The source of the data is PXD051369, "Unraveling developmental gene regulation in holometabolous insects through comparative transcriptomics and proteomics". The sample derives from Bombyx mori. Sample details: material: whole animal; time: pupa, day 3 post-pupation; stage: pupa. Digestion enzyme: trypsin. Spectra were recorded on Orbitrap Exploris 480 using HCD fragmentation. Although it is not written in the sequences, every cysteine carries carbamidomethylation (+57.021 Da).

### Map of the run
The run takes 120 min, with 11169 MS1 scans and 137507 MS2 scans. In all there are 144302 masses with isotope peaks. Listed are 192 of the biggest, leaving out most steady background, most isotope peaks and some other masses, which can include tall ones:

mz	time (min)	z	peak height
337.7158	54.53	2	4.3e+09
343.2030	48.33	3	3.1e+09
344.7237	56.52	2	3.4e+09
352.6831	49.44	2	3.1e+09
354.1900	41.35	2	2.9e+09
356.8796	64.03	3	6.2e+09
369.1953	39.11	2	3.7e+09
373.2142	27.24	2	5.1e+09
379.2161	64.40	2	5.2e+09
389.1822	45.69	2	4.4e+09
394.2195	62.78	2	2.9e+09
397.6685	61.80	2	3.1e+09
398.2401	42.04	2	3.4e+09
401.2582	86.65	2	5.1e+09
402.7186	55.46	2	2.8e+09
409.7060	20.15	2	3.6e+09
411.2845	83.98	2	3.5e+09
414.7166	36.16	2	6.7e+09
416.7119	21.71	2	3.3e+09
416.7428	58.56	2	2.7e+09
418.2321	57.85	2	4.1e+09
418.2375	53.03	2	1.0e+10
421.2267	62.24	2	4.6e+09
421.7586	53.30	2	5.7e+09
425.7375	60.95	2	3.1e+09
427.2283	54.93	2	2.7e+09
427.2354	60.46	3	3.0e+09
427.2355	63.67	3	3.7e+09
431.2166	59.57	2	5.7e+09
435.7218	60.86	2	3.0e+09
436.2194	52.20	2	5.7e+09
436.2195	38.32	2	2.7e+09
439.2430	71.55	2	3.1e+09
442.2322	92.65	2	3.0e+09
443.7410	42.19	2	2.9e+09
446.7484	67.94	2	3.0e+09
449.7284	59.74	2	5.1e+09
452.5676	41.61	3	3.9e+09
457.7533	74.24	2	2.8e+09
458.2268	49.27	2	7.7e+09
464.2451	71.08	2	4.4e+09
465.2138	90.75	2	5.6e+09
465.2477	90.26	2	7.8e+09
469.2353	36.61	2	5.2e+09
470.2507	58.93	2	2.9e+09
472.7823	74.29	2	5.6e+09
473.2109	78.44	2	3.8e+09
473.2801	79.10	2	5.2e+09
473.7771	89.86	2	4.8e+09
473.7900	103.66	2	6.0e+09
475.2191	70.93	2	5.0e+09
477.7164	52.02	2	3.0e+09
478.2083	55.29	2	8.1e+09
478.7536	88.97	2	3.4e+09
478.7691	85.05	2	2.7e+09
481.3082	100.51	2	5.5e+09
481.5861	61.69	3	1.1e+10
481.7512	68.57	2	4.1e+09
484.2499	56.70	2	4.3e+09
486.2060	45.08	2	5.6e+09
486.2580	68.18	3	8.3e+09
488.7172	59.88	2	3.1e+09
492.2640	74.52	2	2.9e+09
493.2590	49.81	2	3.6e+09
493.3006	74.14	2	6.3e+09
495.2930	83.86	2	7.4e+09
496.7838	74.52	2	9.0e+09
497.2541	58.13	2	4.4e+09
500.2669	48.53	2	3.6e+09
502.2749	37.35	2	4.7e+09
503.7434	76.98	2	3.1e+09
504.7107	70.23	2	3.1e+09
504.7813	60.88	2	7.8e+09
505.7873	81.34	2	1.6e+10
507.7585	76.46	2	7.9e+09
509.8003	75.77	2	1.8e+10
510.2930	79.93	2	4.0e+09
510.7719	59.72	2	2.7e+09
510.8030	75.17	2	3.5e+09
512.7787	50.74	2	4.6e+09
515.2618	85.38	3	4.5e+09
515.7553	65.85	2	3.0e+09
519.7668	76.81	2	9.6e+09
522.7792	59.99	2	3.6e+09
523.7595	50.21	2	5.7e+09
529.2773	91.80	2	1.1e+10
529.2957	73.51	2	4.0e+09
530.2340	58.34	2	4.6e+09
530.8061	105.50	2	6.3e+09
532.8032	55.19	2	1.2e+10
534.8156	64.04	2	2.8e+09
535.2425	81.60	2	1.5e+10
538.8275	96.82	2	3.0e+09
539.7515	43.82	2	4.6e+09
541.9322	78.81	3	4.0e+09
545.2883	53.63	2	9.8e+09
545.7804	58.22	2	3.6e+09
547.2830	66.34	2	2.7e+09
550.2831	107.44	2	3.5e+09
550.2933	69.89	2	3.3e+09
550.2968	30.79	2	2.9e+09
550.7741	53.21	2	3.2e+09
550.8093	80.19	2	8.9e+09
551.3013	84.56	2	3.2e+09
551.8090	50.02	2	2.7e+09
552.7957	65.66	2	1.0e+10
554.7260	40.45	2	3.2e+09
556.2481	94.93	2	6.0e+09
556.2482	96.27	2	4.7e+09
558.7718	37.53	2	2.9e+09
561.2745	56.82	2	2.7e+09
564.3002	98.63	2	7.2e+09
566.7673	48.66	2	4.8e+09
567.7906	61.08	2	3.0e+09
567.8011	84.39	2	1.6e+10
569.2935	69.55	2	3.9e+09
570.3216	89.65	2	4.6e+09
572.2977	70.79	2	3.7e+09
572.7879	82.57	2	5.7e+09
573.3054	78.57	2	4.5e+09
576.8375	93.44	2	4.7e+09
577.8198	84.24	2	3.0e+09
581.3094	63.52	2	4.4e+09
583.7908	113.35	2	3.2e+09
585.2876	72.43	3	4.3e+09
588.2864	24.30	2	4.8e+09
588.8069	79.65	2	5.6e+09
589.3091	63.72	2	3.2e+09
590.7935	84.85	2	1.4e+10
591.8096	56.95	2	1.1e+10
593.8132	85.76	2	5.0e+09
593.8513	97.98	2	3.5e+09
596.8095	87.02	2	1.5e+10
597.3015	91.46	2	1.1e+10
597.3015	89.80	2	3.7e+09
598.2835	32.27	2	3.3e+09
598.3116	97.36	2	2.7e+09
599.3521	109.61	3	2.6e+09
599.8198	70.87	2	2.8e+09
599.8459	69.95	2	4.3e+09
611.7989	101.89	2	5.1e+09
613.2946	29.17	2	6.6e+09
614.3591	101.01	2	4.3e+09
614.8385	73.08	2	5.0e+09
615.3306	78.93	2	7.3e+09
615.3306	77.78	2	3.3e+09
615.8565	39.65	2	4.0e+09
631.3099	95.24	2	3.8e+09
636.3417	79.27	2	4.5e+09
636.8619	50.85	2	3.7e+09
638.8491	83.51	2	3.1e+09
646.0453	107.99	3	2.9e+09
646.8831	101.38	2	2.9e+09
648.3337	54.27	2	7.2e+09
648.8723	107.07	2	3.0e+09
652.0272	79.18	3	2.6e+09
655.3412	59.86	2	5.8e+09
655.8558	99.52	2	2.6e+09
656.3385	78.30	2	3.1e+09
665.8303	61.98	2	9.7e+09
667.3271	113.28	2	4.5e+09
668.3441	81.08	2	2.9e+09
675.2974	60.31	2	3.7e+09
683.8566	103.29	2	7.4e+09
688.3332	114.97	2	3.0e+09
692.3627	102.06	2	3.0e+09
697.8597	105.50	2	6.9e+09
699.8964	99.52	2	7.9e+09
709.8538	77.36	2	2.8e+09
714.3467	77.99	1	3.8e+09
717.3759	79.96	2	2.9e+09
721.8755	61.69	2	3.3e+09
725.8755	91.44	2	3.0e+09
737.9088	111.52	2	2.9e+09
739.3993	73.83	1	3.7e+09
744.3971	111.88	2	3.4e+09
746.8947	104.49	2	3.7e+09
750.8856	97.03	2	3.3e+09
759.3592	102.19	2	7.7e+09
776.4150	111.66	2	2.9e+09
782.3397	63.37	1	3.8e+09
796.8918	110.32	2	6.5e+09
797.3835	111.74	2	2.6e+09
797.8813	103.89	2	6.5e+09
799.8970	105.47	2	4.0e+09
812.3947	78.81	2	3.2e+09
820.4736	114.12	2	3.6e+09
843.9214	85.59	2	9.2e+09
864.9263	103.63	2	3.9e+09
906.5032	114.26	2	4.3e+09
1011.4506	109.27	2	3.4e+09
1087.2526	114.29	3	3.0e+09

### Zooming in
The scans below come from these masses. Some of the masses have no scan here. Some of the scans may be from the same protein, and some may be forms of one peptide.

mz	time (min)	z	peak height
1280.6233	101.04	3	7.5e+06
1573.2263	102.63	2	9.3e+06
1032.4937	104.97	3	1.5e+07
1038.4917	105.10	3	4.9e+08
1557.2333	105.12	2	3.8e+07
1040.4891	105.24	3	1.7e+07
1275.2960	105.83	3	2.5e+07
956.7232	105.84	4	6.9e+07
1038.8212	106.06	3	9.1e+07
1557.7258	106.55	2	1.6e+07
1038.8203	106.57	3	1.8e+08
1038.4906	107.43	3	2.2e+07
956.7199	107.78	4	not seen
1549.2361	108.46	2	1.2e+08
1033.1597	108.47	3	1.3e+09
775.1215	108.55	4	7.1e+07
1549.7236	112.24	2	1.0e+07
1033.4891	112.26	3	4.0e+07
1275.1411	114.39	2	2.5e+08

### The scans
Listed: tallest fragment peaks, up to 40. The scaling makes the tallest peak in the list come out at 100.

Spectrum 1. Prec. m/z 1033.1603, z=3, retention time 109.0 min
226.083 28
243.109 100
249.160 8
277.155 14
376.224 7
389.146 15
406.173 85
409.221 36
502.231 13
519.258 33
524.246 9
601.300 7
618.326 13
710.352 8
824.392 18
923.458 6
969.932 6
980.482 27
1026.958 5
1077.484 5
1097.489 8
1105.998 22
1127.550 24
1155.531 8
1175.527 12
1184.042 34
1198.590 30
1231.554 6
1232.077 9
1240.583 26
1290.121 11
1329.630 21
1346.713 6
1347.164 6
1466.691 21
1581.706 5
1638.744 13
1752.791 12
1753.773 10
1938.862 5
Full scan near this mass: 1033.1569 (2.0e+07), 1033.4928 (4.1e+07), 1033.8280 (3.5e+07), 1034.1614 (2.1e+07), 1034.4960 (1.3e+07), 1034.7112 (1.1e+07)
Sequence: NQYLVLGVGTNWNGDHMAFGVNSVDSFR (very high, 99%)
Source protein: Low molecular mass lipoprotein 3 (LP3, Q00802) (or a close relative)
Interpreted peaks: 226.08 (b2-NH3); 243.11 (b2); 249.16 (int(YL-CO)); 277.16 (int(YL)); 376.22 (int(YLV)); 389.15 (b3-NH3); 406.17 (b3); 409.22 (y3); 502.23 (b4-NH3); 519.26 (b4); 524.25 (y4); 601.30 (b5-NH3); 618.33 (b5); 710.35 (y6); 824.39 (y7); 923.46 (y8); 969.93 (y17²⁺); 980.48 (y9); 1026.96 (y18²⁺); 1077.48 (y19²⁺); 1097.49 (y20-NH3²⁺); 1106.00 (y20²⁺); 1127.55 (y10); 1155.53 (y21²⁺); 1175.53 (y22-NH3²⁺); 1184.04 (y22²⁺); 1198.59 (y11); 1232.08 (y23-NH3²⁺); 1240.58 (y23²⁺); 1290.12 (y24²⁺); 1329.63 (y12); 1466.69 (y13); 1581.71 (y14); 1638.74 (y15); 1752.79 (y16); 1938.86 (y17)

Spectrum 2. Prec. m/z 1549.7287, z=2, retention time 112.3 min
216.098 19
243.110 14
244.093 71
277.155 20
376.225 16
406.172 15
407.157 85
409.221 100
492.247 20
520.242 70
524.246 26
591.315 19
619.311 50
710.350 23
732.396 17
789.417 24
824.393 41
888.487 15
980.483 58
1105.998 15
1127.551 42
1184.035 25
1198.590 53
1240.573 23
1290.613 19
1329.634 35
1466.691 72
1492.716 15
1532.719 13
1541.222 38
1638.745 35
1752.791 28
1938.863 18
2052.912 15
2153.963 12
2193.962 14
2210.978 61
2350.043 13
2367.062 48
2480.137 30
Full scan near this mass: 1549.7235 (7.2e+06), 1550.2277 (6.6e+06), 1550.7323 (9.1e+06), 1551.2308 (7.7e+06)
Against scan 1, the neutral mass is about 0.98 Da heavier. Shared peaks include scan 1's y12, y13, y15, y16, y17, y20²⁺, y22²⁺ and y23²⁺. Moved by the same mass: that scan's b2 to 244.09, b3 to 407.16, b4 to 520.24, b5 to 619.31.
Sequence: N[Deamidated]QYLVLGVGTNWNGDHMAFGVNSVDSFR (high, 90%); alternatively NQ[Deamidated]YLVLGVGTNWNGDHMAFGVNSVDSFR (very low, 10%)
These differ only in where the modification sits.
Source protein: Low molecular mass lipoprotein 3 (LP3, Q00802) (or a close relative)
Interpreted peaks (first sequence): 216.10 (a2); 244.09 (b2); 277.16 (int(YL)); 376.23 (int(YLV)); 407.16 (b3); 409.22 (y3); 492.25 (a4); 520.24 (b4); 524.25 (y4); 591.32 (a5); 619.31 (b5); 710.35 (y6); 732.40 (b6); 789.42 (b7); 824.39 (y7); 888.49 (b8); 980.48 (y9); 1106.00 (y20²⁺); 1127.55 (y10); 1184.04 (y22²⁺); 1198.59 (y11); 1240.57 (y23²⁺); 1329.63 (y12); 1466.69 (y13); 1541.22 (parent-NH3²⁺); 1638.75 (y15); 1752.79 (y16); 1938.86 (y17); 2052.91 (y18); 2153.96 (y19); 2193.96 (y20-NH3); 2210.98 (y20); 2350.04 (y22-NH3); 2367.06 (y22); 2480.14 (y23)

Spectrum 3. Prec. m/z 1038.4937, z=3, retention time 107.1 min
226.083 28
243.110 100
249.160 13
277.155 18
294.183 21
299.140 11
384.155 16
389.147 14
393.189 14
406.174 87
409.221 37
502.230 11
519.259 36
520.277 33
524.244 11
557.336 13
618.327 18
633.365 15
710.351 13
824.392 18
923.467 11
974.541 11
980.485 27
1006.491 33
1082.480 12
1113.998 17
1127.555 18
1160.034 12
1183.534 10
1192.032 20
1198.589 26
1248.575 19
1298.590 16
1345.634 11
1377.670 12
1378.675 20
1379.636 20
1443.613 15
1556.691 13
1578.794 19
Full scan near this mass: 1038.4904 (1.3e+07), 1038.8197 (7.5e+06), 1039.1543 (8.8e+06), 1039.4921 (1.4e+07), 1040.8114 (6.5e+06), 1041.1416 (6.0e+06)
Compared with scan 1, this peptide measures about 16.00 Da heavier. Shared peaks include that scan's y3, y4, y6, y7, y8, y9, y10 and y11. Shifted by that mass, divided by the ion's charge: that scan's y12 to 1345.63, y20²⁺ to 1114.00, y22²⁺ to 1192.03, y23²⁺ to 1248.58.
Sequence: NQYLVLGVGTNWNGDHM[Oxidation]AFGVNSVDSFR (very high, 99%)
Source protein: Low molecular mass lipoprotein 3 (LP3, Q00802) (or a close relative)
Interpreted peaks: 226.08 (b2-NH3); 243.11 (b2); 249.16 (int(YL-CO)); 277.16 (int(YL)); 389.15 (b3-NH3); 406.17 (b3); 409.22 (y3); 502.23 (b4-NH3); 519.26 (b4); 524.24 (y4); 618.33 (b5); 710.35 (y6); 824.39 (y7); 923.47 (y8); 980.49 (y9); 1114.00 (y20²⁺); 1127.56 (y10); 1160.03 (y22-CH4SO²⁺); 1183.53 (y22-NH3²⁺); 1192.03 (y22²⁺); 1198.59 (y11); 1248.58 (y23²⁺); 1345.63 (y12)

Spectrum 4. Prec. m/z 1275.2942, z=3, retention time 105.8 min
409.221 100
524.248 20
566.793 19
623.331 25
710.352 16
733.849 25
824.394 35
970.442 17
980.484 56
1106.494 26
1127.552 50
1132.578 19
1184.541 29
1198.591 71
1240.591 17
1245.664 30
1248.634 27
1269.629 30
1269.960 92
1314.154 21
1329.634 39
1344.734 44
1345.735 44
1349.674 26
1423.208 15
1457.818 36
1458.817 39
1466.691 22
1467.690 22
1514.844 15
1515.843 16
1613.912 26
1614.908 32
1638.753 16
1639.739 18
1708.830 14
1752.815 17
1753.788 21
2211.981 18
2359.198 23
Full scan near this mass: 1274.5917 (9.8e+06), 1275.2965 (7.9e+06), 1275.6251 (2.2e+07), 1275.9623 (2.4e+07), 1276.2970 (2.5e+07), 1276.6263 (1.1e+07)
Against scan 1, this peptide measures about 726.40 Da heavier. The peaks in common include that scan's y7, y9, y10, y11, y12, y13, y15 and y23²⁺. Moved by the same mass: scan 1's b3 to 1132.58 (b9 here), b4 to 1245.66 (b10 here), b5 to 1344.73 (b11 here).
Sequence: ILNTERNQYLVLGVGTNWNGDHMAFGVNSVDSFR (high, 90%)
Source protein: Low molecular mass lipoprotein 3 (LP3, Q00802) (or a close relative)
Interpreted peaks: 409.22 (y3); 524.25 (y4); 566.79 (b9²⁺); 623.33 (b10²⁺); 710.35 (y6); 733.85 (y13²⁺); 824.39 (y7); 980.48 (y9); 1127.55 (y10); 1132.58 (b9); 1198.59 (y11); 1240.59 (y23²⁺); 1245.66 (b10); 1269.63 (parent-NH3³⁺); 1269.96 (parent-NH3³⁺ 13C); 1329.63 (y12); 1344.73 (b11); 1345.74 (b11 13C); 1457.82 (b12); 1458.82 (b12 13C); 1466.69 (y13); 1467.69 (y13 13C); 1514.84 (b13); 1515.84 (b13 13C); 1613.91 (b14); 1614.91 (b14 13C); 1638.75 (y15)

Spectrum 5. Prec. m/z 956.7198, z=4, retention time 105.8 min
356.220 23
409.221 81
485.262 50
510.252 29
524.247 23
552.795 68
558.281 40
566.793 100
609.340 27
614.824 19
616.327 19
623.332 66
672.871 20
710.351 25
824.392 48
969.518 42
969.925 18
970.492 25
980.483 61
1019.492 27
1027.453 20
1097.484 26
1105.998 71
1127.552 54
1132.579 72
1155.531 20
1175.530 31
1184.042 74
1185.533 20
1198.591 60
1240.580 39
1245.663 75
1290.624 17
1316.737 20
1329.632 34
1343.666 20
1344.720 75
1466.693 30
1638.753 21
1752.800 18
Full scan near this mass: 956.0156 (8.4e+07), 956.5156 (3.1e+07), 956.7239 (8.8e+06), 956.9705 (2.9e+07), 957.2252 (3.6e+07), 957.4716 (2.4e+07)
Same neutral mass as scan 4, in a different charge state and at about the same time. The peaks in common include scan 4's y7, y9, y10, y11, y12, y13, y15 and y23²⁺.
Sequence: ILNTERNQYLVLGVGTNWNGDHMAFGVNSVDSFR (very high, 99%)
Source protein: Low molecular mass lipoprotein 3 (LP3, Q00802) (or a close relative)
Interpreted peaks: 409.22 (y3); 485.26 (b8²⁺); 524.25 (y4); 558.28 (b9-NH3²⁺); 566.79 (b9²⁺); 614.82 (b10-NH3²⁺); 623.33 (b10²⁺); 672.87 (b11²⁺); 710.35 (y6); 824.39 (y7); 969.52 (b8); 980.48 (y9); 1097.48 (y20-NH3²⁺); 1106.00 (y20²⁺); 1127.55 (y10); 1132.58 (b9); 1155.53 (y21²⁺); 1175.53 (y22-NH3²⁺); 1184.04 (y22²⁺); 1198.59 (y11); 1240.58 (y23²⁺); 1245.66 (b10); 1316.74 (a11); 1329.63 (y12); 1344.72 (b11); 1466.69 (y13); 1638.75 (y15); 1752.80 (y16)

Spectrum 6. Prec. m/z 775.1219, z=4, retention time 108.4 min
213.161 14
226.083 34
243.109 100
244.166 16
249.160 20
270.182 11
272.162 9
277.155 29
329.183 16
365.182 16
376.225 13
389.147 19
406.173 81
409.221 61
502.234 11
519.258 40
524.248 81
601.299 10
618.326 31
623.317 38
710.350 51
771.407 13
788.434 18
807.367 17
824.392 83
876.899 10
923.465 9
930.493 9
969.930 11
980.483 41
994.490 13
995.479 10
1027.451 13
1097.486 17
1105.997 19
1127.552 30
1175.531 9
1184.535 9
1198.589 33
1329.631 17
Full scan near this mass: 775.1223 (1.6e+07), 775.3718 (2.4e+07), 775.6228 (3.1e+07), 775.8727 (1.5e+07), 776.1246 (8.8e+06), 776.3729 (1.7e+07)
The same neutral mass as scan 1, at another charge. The peaks in common include that scan's y7, y8, y9, y10, y11, y12, y17²⁺ and y20²⁺.
Sequence: NQYLVLGVGTNWNGDHMAFGVNSVDSFR (very high, 99%)
Source protein: Low molecular mass lipoprotein 3 (LP3, Q00802) (or a close relative)
Interpreted peaks: 213.16 (int(LV)); 226.08 (b2-NH3); 243.11 (b2); 249.16 (int(YL-CO)); 270.18 (int(VLG)); 277.16 (int(YL)); 376.23 (int(YLV)); 389.15 (b3-NH3); 406.17 (b3); 409.22 (y3); 502.23 (b4-NH3); 519.26 (b4); 524.25 (y4); 601.30 (b5-NH3); 618.33 (b5); 623.32 (y5); 710.35 (y6); 771.41 (b7-NH3); 788.43 (b7); 807.37 (y7-NH3); 824.39 (y7); 876.90 (y16²⁺); 923.47 (y8); 969.93 (y17²⁺); 980.48 (y9); 1097.49 (y20-NH3²⁺); 1106.00 (y20²⁺); 1127.55 (y10); 1175.53 (y22-NH3²⁺); 1198.59 (y11); 1329.63 (y12)

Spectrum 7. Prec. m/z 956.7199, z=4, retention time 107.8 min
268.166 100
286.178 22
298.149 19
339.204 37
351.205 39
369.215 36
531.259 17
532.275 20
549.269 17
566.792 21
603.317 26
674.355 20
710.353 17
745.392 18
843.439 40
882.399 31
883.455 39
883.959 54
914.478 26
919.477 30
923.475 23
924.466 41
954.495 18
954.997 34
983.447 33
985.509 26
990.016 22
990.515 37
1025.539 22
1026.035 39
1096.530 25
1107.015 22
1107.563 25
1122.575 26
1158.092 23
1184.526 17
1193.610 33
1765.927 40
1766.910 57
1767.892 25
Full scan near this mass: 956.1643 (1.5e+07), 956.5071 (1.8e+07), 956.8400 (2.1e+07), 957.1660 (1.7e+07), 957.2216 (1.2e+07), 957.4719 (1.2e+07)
Sequence: ILNTERNQYLVLGVGTNWNGDHMAFGVNSVDSFR (low, 60%)
Source protein: Low molecular mass lipoprotein 3 (LP3, Q00802) (or a close relative), if the peptide is right
Interpreted peaks: 566.79 (b9²⁺); 710.35 (y6); 923.48 (y8)

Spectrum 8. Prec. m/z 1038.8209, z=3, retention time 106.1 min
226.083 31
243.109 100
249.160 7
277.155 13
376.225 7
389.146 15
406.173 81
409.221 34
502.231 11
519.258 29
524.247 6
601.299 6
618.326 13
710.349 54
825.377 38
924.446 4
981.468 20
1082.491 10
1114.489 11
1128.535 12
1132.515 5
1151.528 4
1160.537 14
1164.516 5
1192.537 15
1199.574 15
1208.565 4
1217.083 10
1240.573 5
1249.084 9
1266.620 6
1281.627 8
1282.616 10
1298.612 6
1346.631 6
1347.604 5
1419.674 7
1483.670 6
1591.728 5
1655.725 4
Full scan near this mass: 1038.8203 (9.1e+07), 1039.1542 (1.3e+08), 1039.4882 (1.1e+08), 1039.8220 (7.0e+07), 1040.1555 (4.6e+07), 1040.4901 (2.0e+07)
Against scan 3, this peptide measures about 0.98 Da heavier. The peaks in common include scan 3's b2, b3, b4, b5, y3, y4 and y6. Moved by the same mass: that scan's y7 to 825.38, y8 to 924.45, y9 to 981.47, y10 to 1128.54, y11 to 1199.57.
Sequence: NQYLVLGVGTNWNGDHM[Oxidation]AFGVN[Deamidated]SVDSFR (high, 95%)
Source protein: Low molecular mass lipoprotein 3 (LP3, Q00802) (or a close relative)
Interpreted peaks: 226.08 (b2-NH3); 243.11 (b2); 249.16 (int(YL-CO)); 277.16 (int(YL)); 376.23 (int(YLV)); 389.15 (b3-NH3); 406.17 (b3); 409.22 (y3); 502.23 (b4-NH3); 519.26 (b4); 524.25 (y4); 601.30 (b5-NH3); 618.33 (b5); 710.35 (y6); 825.38 (y7); 924.45 (y8); 981.47 (y9); 1114.49 (y20²⁺); 1128.54 (y10); 1199.57 (y11); 1282.62 (y12-CH4SO); 1298.61 (y24²⁺); 1346.63 (y25-NH3²⁺); 1419.67 (y13-CH4SO); 1483.67 (y13); 1591.73 (y15-CH4SO); 1655.73 (y15)

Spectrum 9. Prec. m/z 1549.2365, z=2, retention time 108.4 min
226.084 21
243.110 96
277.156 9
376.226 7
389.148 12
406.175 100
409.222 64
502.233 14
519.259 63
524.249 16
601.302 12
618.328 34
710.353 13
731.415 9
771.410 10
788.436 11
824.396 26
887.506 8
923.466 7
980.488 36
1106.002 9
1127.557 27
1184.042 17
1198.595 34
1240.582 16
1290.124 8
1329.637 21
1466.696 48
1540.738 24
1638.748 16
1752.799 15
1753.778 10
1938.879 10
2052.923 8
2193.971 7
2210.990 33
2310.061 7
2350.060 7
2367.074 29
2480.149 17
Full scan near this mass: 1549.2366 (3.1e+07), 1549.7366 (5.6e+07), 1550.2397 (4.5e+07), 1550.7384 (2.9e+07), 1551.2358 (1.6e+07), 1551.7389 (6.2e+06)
The same neutral mass as scan 6, at another charge and at about the same time. Recurring here: that scan's y6, y7, y8, y9, y10, y11, y12 and y20²⁺.
Sequence: NQYLVLGVGTNWNGDHMAFGVNSVDSFR (very high, 99%)
Source protein: Low molecular mass lipoprotein 3 (LP3, Q00802) (or a close relative)
Interpreted peaks: 226.08 (b2-NH3); 243.11 (b2); 277.16 (int(YL)); 376.23 (int(YLV)); 389.15 (b3-NH3); 406.18 (b3); 409.22 (y3); 502.23 (b4-NH3); 519.26 (b4); 524.25 (y4); 601.30 (b5-NH3); 618.33 (b5); 710.35 (y6); 731.42 (b6); 771.41 (b7-NH3); 788.44 (b7); 824.40 (y7); 887.51 (b8); 923.47 (y8); 980.49 (y9); 1106.00 (y20²⁺); 1127.56 (y10); 1184.04 (y22²⁺); 1198.60 (y11); 1240.58 (y23²⁺); 1290.12 (y24²⁺); 1329.64 (y12); 1466.70 (y13); 1540.74 (parent-NH3²⁺); 1638.75 (y15); 1752.80 (y16); 1938.88 (y17); 2052.92 (y18); 2193.97 (y20-NH3); 2210.99 (y20); 2310.06 (y21); 2350.06 (y22-NH3); 2367.07 (y22); 2480.15 (y23)

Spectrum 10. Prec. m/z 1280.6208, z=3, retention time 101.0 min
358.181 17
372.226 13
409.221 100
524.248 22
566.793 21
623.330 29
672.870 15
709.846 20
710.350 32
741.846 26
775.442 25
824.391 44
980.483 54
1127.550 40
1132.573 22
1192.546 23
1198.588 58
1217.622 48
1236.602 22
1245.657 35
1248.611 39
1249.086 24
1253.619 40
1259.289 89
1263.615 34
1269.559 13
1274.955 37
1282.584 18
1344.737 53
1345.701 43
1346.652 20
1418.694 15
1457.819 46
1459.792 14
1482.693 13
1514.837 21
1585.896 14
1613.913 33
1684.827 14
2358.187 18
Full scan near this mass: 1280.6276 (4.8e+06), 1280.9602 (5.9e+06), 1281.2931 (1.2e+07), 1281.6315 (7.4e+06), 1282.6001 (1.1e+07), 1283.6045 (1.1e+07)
Compared with scan 4, the neutral mass is about 15.98 Da heavier. Recurring here: that scan's b14, y3, y4, y6, y7, y9, y10 and y11. Shifted by that mass, divided by the ion's charge: that scan's y13 to 1482.69, y13²⁺ to 741.85.
Sequence: ILNTERNQYLVLGVGTNWNGDHM[Oxidation]AFGVNSVDSFR (high, 90%)
Source protein: Low molecular mass lipoprotein 3 (LP3, Q00802) (or a close relative)
Interpreted peaks: 409.22 (y3); 524.25 (y4); 566.79 (b9²⁺); 623.33 (b10²⁺); 672.87 (b11²⁺); 709.85 (y13-CH4SO²⁺); 710.35 (y6); 741.85 (y13²⁺); 824.39 (y7); 980.48 (y9); 1127.55 (y10); 1132.57 (b9); 1198.59 (y11); 1245.66 (b10); 1259.29 (parent-CH4SO³⁺); 1274.96 (parent-NH3³⁺); 1344.74 (b11); 1418.69 (y13-CH4SO); 1457.82 (b12); 1482.69 (y13); 1514.84 (b13); 1613.91 (b14); 2358.19 (b21)

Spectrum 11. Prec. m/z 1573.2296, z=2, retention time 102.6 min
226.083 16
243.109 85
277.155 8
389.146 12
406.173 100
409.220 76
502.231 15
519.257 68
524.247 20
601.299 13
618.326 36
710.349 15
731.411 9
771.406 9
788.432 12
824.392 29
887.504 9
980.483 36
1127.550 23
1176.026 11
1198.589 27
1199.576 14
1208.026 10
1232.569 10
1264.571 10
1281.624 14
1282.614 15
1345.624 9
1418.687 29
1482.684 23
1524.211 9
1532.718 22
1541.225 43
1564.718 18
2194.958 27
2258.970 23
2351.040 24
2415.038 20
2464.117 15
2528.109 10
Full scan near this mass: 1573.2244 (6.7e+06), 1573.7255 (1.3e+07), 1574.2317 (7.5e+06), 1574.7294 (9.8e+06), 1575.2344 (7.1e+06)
Against scan 3, the neutral mass is about 31.99 Da heavier. Shared peaks include scan 3's y3, y4, y6, y7, y9, y10, y11 and y12. Shifted by that mass, divided by the ion's charge: scan 3's y22²⁺ to 1208.03, y23²⁺ to 1264.57.
Sequence: NQYLVLGVGTNW[Dioxidation]NGDHM[Oxidation]AFGVNSVDSFR (moderate, 80%)
Source protein: Low molecular mass lipoprotein 3 (LP3, Q00802) (or a close relative), if the peptide is right
Interpreted peaks: 226.08 (b2-NH3); 243.11 (b2); 277.16 (int(YL)); 389.15 (b3-NH3); 406.17 (b3); 409.22 (y3); 502.23 (b4-NH3); 519.26 (b4); 524.25 (y4); 601.30 (b5-NH3); 618.33 (b5); 710.35 (y6); 731.41 (b6); 771.41 (b7-NH3); 788.43 (b7); 824.39 (y7); 887.50 (b8); 980.48 (y9); 1127.55 (y10); 1176.03 (y22-CH4SO²⁺); 1198.59 (y11); 1208.03 (y22²⁺); 1232.57 (y23-CH4SO²⁺); 1264.57 (y23²⁺); 1281.62 (y12-CH4SO); 1345.62 (y12); 1418.69 (y13-CH4SO); 1482.68 (y13); 1541.23 (parent-CH4SO²⁺); 1564.72 (parent-NH3²⁺); 2194.96 (y20-CH4SO); 2258.97 (y20); 2351.04 (y22-CH4SO); 2415.04 (y22)

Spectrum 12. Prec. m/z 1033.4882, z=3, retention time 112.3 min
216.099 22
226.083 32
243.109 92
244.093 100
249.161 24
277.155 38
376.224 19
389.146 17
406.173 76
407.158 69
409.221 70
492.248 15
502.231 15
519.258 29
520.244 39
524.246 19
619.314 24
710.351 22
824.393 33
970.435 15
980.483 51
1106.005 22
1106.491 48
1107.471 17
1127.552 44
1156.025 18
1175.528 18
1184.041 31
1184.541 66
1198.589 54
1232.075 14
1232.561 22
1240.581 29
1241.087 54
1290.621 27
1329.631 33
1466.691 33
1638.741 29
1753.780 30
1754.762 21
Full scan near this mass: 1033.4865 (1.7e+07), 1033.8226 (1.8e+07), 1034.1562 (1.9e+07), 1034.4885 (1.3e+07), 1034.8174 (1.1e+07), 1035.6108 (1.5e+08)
The same neutral mass as scan 2, at another charge and at about the same time. A modification may sit on another residue here, which would move the fragments between the two sites. The peaks in common include that scan's y6, y7, y9, y10, y11, y12, y13 and y15.
Sequence: NQYLVLGVGTNWN[Deamidated]GDHMAFGVNSVDSFR (very high, 98%)
Source protein: Low molecular mass lipoprotein 3 (LP3, Q00802) (or a close relative)
Interpreted peaks: 216.10 (int(TN)); 226.08 (b2-NH3); 243.11 (b2); 249.16 (int(YL-CO)); 277.16 (int(YL)); 376.22 (int(YLV)); 389.15 (b3-NH3); 406.17 (b3); 409.22 (y3); 502.23 (b4-NH3); 519.26 (b4); 524.25 (y4); 710.35 (y6); 824.39 (y7); 970.44 (y17²⁺); 980.48 (y9); 1106.49 (y20²⁺); 1127.55 (y10); 1156.03 (y21²⁺); 1175.53 (y22-H2O²⁺); 1198.59 (y11); 1232.08 (y23-H2O²⁺); 1232.56 (y23-NH3²⁺); 1329.63 (y12); 1466.69 (y13); 1638.74 (y15); 1753.78 (y16)

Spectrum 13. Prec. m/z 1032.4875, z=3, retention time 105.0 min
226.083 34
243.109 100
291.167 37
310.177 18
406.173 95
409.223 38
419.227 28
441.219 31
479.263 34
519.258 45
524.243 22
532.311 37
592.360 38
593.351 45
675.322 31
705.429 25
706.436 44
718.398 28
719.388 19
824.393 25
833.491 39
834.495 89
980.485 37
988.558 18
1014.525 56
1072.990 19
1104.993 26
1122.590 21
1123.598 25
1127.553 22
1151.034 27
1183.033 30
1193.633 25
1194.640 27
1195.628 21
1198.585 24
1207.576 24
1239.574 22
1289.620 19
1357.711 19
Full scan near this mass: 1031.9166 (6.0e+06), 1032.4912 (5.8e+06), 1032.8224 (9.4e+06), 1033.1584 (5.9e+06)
Sequence: NQYLVLGVGT[Dehydrated]NWNGDHM[Oxidation]AFGVNSVDSFR (very low, 20%); alternatively NQYLVLGVGTNWNGD[Dehydrated]HM[Oxidation]AFGVNSVDSFR (very low, 15%)
These differ only in where the modification sits.
Source protein: Low molecular mass lipoprotein 3 (LP3, Q00802) (or a close relative), if the peptide is right
Interpreted peaks (first sequence): 226.08 (b2-NH3); 243.11 (b2); 406.17 (b3); 409.22 (y3); 519.26 (b4); 524.24 (y4); 824.39 (y7); 980.49 (y9); 1072.99 (y20-CH4SO²⁺); 1104.99 (y20²⁺); 1123.60 (b11-H2O); 1127.55 (y10); 1151.03 (y22-CH4SO²⁺); 1183.03 (y22²⁺); 1198.59 (y11); 1207.58 (y23-CH4SO²⁺); 1239.57 (y23²⁺)

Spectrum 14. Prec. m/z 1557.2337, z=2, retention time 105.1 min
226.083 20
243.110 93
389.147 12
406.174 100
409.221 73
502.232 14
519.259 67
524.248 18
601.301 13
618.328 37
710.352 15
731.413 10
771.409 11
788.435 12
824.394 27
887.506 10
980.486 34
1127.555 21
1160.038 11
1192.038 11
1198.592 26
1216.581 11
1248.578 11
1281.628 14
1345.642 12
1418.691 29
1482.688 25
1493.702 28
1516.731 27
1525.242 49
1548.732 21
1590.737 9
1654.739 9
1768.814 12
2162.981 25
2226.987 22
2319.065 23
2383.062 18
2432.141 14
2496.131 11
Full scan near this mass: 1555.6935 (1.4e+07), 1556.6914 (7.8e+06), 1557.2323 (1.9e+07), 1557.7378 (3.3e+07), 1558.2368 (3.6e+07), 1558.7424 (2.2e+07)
Same neutral mass as scan 3, at another charge, but 2 min earlier. Recurring here: that scan's y4, y6, y7, y9, y10, y11, y22²⁺ and y23²⁺.
Sequence: NQYLVLGVGTNWNGDHM[Oxidation]AFGVNSVDSFR (very high, 99%)
Source protein: Low molecular mass lipoprotein 3 (LP3, Q00802) (or a close relative)
Interpreted peaks: 226.08 (b2-NH3); 243.11 (b2); 389.15 (b3-NH3); 406.17 (b3); 409.22 (y3); 502.23 (b4-NH3); 519.26 (b4); 524.25 (y4); 601.30 (b5-NH3); 618.33 (b5); 710.35 (y6); 731.41 (b6); 771.41 (b7-NH3); 788.44 (b7); 824.39 (y7); 887.51 (b8); 980.49 (y9); 1127.56 (y10); 1160.04 (y22-CH4SO²⁺); 1192.04 (y22²⁺); 1198.59 (y11); 1216.58 (y23-CH4SO²⁺); 1248.58 (y23²⁺); 1281.63 (y12-CH4SO); 1418.69 (y13-CH4SO); 1482.69 (y13); 1525.24 (parent-CH4SO²⁺); 1548.73 (parent-NH3²⁺); 1590.74 (y15-CH4SO); 1654.74 (y15); 2162.98 (y20-CH4SO); 2226.99 (y20); 2319.07 (y22-CH4SO); 2383.06 (y22); 2432.14 (y23-CH4SO); 2496.13 (y23)

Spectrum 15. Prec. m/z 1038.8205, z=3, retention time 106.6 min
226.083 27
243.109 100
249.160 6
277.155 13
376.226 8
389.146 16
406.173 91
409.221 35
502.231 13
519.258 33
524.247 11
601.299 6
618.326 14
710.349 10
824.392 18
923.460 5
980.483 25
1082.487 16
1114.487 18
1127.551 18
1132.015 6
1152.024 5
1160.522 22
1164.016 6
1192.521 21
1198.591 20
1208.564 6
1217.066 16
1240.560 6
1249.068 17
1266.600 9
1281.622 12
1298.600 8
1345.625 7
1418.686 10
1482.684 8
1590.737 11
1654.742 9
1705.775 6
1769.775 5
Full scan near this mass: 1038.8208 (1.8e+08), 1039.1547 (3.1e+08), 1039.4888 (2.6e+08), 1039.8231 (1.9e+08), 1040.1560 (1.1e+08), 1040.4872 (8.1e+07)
Same precursor as scan 8. A modification may sit on another residue here, which would move the fragments between the two sites. Shared peaks include that scan's b3, b4, b5, y3, y4, y6, y20²⁺ and y24²⁺.
Sequence: NQYLVLGVGTNWN[Deamidated]GDHM[Oxidation]AFGVNSVDSFR (high, 90%); alternatively NQYLVLGVGTN[Deamidated]WNGDHM[Oxidation]AFGVNSVDSFR (very low, 5%)
These differ only in where the modification sits.
Source protein: Low molecular mass lipoprotein 3 (LP3, Q00802) (or a close relative)
Interpreted peaks (first sequence): 226.08 (b2-NH3); 243.11 (b2); 249.16 (int(YL-CO)); 277.16 (int(YL)); 376.23 (int(YLV)); 389.15 (b3-NH3); 406.17 (b3); 409.22 (y3); 502.23 (b4-NH3); 519.26 (b4); 524.25 (y4); 601.30 (b5-NH3); 618.33 (b5); 710.35 (y6); 824.39 (y7); 923.46 (y8); 980.48 (y9); 1082.49 (y20-CH4SO²⁺); 1114.49 (y20²⁺); 1127.55 (y10); 1132.02 (y21-CH4SO²⁺); 1160.52 (y22-CH4SO²⁺); 1164.02 (y21²⁺); 1192.52 (y22²⁺); 1198.59 (y11); 1217.07 (y23-CH4SO²⁺); 1240.56 (y23-NH3²⁺); 1249.07 (y23²⁺); 1266.60 (y24-CH4SO²⁺); 1281.62 (y12-CH4SO); 1298.60 (y24²⁺); 1345.63 (y12); 1418.69 (y13-CH4SO); 1482.68 (y13); 1590.74 (y15-CH4SO); 1654.74 (y15); 1769.78 (y16)

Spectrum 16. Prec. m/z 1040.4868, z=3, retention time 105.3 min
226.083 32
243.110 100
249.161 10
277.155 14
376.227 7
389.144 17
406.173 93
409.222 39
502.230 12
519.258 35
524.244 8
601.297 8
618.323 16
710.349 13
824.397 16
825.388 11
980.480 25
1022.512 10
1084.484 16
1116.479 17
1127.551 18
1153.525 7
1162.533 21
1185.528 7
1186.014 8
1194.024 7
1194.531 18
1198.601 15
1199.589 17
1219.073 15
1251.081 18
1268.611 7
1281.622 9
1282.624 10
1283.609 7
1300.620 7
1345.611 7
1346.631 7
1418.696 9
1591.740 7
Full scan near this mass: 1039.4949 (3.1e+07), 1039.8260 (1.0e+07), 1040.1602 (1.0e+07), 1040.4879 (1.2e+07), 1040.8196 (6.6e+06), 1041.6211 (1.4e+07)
Sequence: NQYLVLGVGTNWNGDHMAFGVNSVDSFR, carrying a sodium ion in place of a proton (+21.982 Da) at an undetermined site (low, 40%)
Source protein: Low molecular mass lipoprotein 3 (LP3, Q00802) (or a close relative), if the peptide is right
Interpreted peaks: 226.08 (b2-NH3); 243.11 (b2); 249.16 (int(YL-CO)); 277.16 (int(YL)); 389.14 (b3-NH3); 406.17 (b3); 409.22 (y3); 502.23 (b4-NH3); 519.26 (b4); 524.24 (y4); 601.30 (b5-NH3); 618.32 (b5); 710.35 (y6); 824.40 (y7); 980.48 (y9); 1127.55 (y10); 1186.01 (y22-H2O²⁺); 1198.60 (y11)

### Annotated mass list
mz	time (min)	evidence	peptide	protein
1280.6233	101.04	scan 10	ILNTERNQYLVLGVGTNWNGDHM[Oxidation]AFGVNSVDSFR	LP3 (or a close relative)
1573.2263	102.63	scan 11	NQYLVLGVGTNW[Dioxidation]NGDHM[Oxidation]AFGVNSVDSFR (uncertain)	LP3 (or a close relative), if the peptide is right
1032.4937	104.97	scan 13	NQYLVLGVGT[Dehydrated]NWNGDHM[Oxidation]AFGVNSVDSFR (only a guess)	LP3 (or a close relative), if the peptide is right
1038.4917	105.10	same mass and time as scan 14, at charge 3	NQYLVLGVGTNWNGDHM[Oxidation]AFGVNSVDSFR	LP3 (or a close relative)
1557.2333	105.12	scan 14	NQYLVLGVGTNWNGDHM[Oxidation]AFGVNSVDSFR	LP3 (or a close relative)
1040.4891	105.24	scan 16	NQYLVLGVGTNWNGDHMAFGVNSVDSFR + a sodium ion in place of a proton (+21.982 Da) (site open) (only a guess)	LP3 (or a close relative), if the peptide is right
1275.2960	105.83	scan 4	ILNTERNQYLVLGVGTNWNGDHMAFGVNSVDSFR	LP3 (or a close relative)
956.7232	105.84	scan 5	ILNTERNQYLVLGVGTNWNGDHMAFGVNSVDSFR	LP3 (or a close relative)
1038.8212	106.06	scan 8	NQYLVLGVGTNWNGDHM[Oxidation]AFGVN[Deamidated]SVDSFR	LP3 (or a close relative)
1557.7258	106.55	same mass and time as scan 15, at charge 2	NQYLVLGVGTNWN[Deamidated]GDHM[Oxidation]AFGVNSVDSFR (site uncertain)	LP3 (or a close relative)
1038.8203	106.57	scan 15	NQYLVLGVGTNWN[Deamidated]GDHM[Oxidation]AFGVNSVDSFR (site uncertain)	LP3 (or a close relative)
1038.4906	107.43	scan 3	NQYLVLGVGTNWNGDHM[Oxidation]AFGVNSVDSFR	LP3 (or a close relative)
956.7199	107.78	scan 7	ILNTERNQYLVLGVGTNWNGDHMAFGVNSVDSFR (uncertain)	LP3 (or a close relative), if the peptide is right
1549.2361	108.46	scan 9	NQYLVLGVGTNWNGDHMAFGVNSVDSFR	LP3 (or a close relative)
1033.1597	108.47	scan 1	NQYLVLGVGTNWNGDHMAFGVNSVDSFR	LP3 (or a close relative)
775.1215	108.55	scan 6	NQYLVLGVGTNWNGDHMAFGVNSVDSFR	LP3 (or a close relative)
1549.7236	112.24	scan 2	N[Deamidated]QYLVLGVGTNWNGDHMAFGVNSVDSFR (site uncertain)	LP3 (or a close relative)
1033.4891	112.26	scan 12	NQYLVLGVGTNWN[Deamidated]GDHMAFGVNSVDSFR	LP3 (or a close relative)
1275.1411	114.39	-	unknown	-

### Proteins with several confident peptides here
- Scans 1, 2, 3, 4, 5, 6, 8, 9, 10, 12, 14 and 15: 2 peptides of Low molecular mass lipoprotein 3 (LP3, Q00802). These scans cover residues 161-194 of its 256 residues. Each could also come from a close relative. Scans 7, 11, 13 and 16 may belong here too.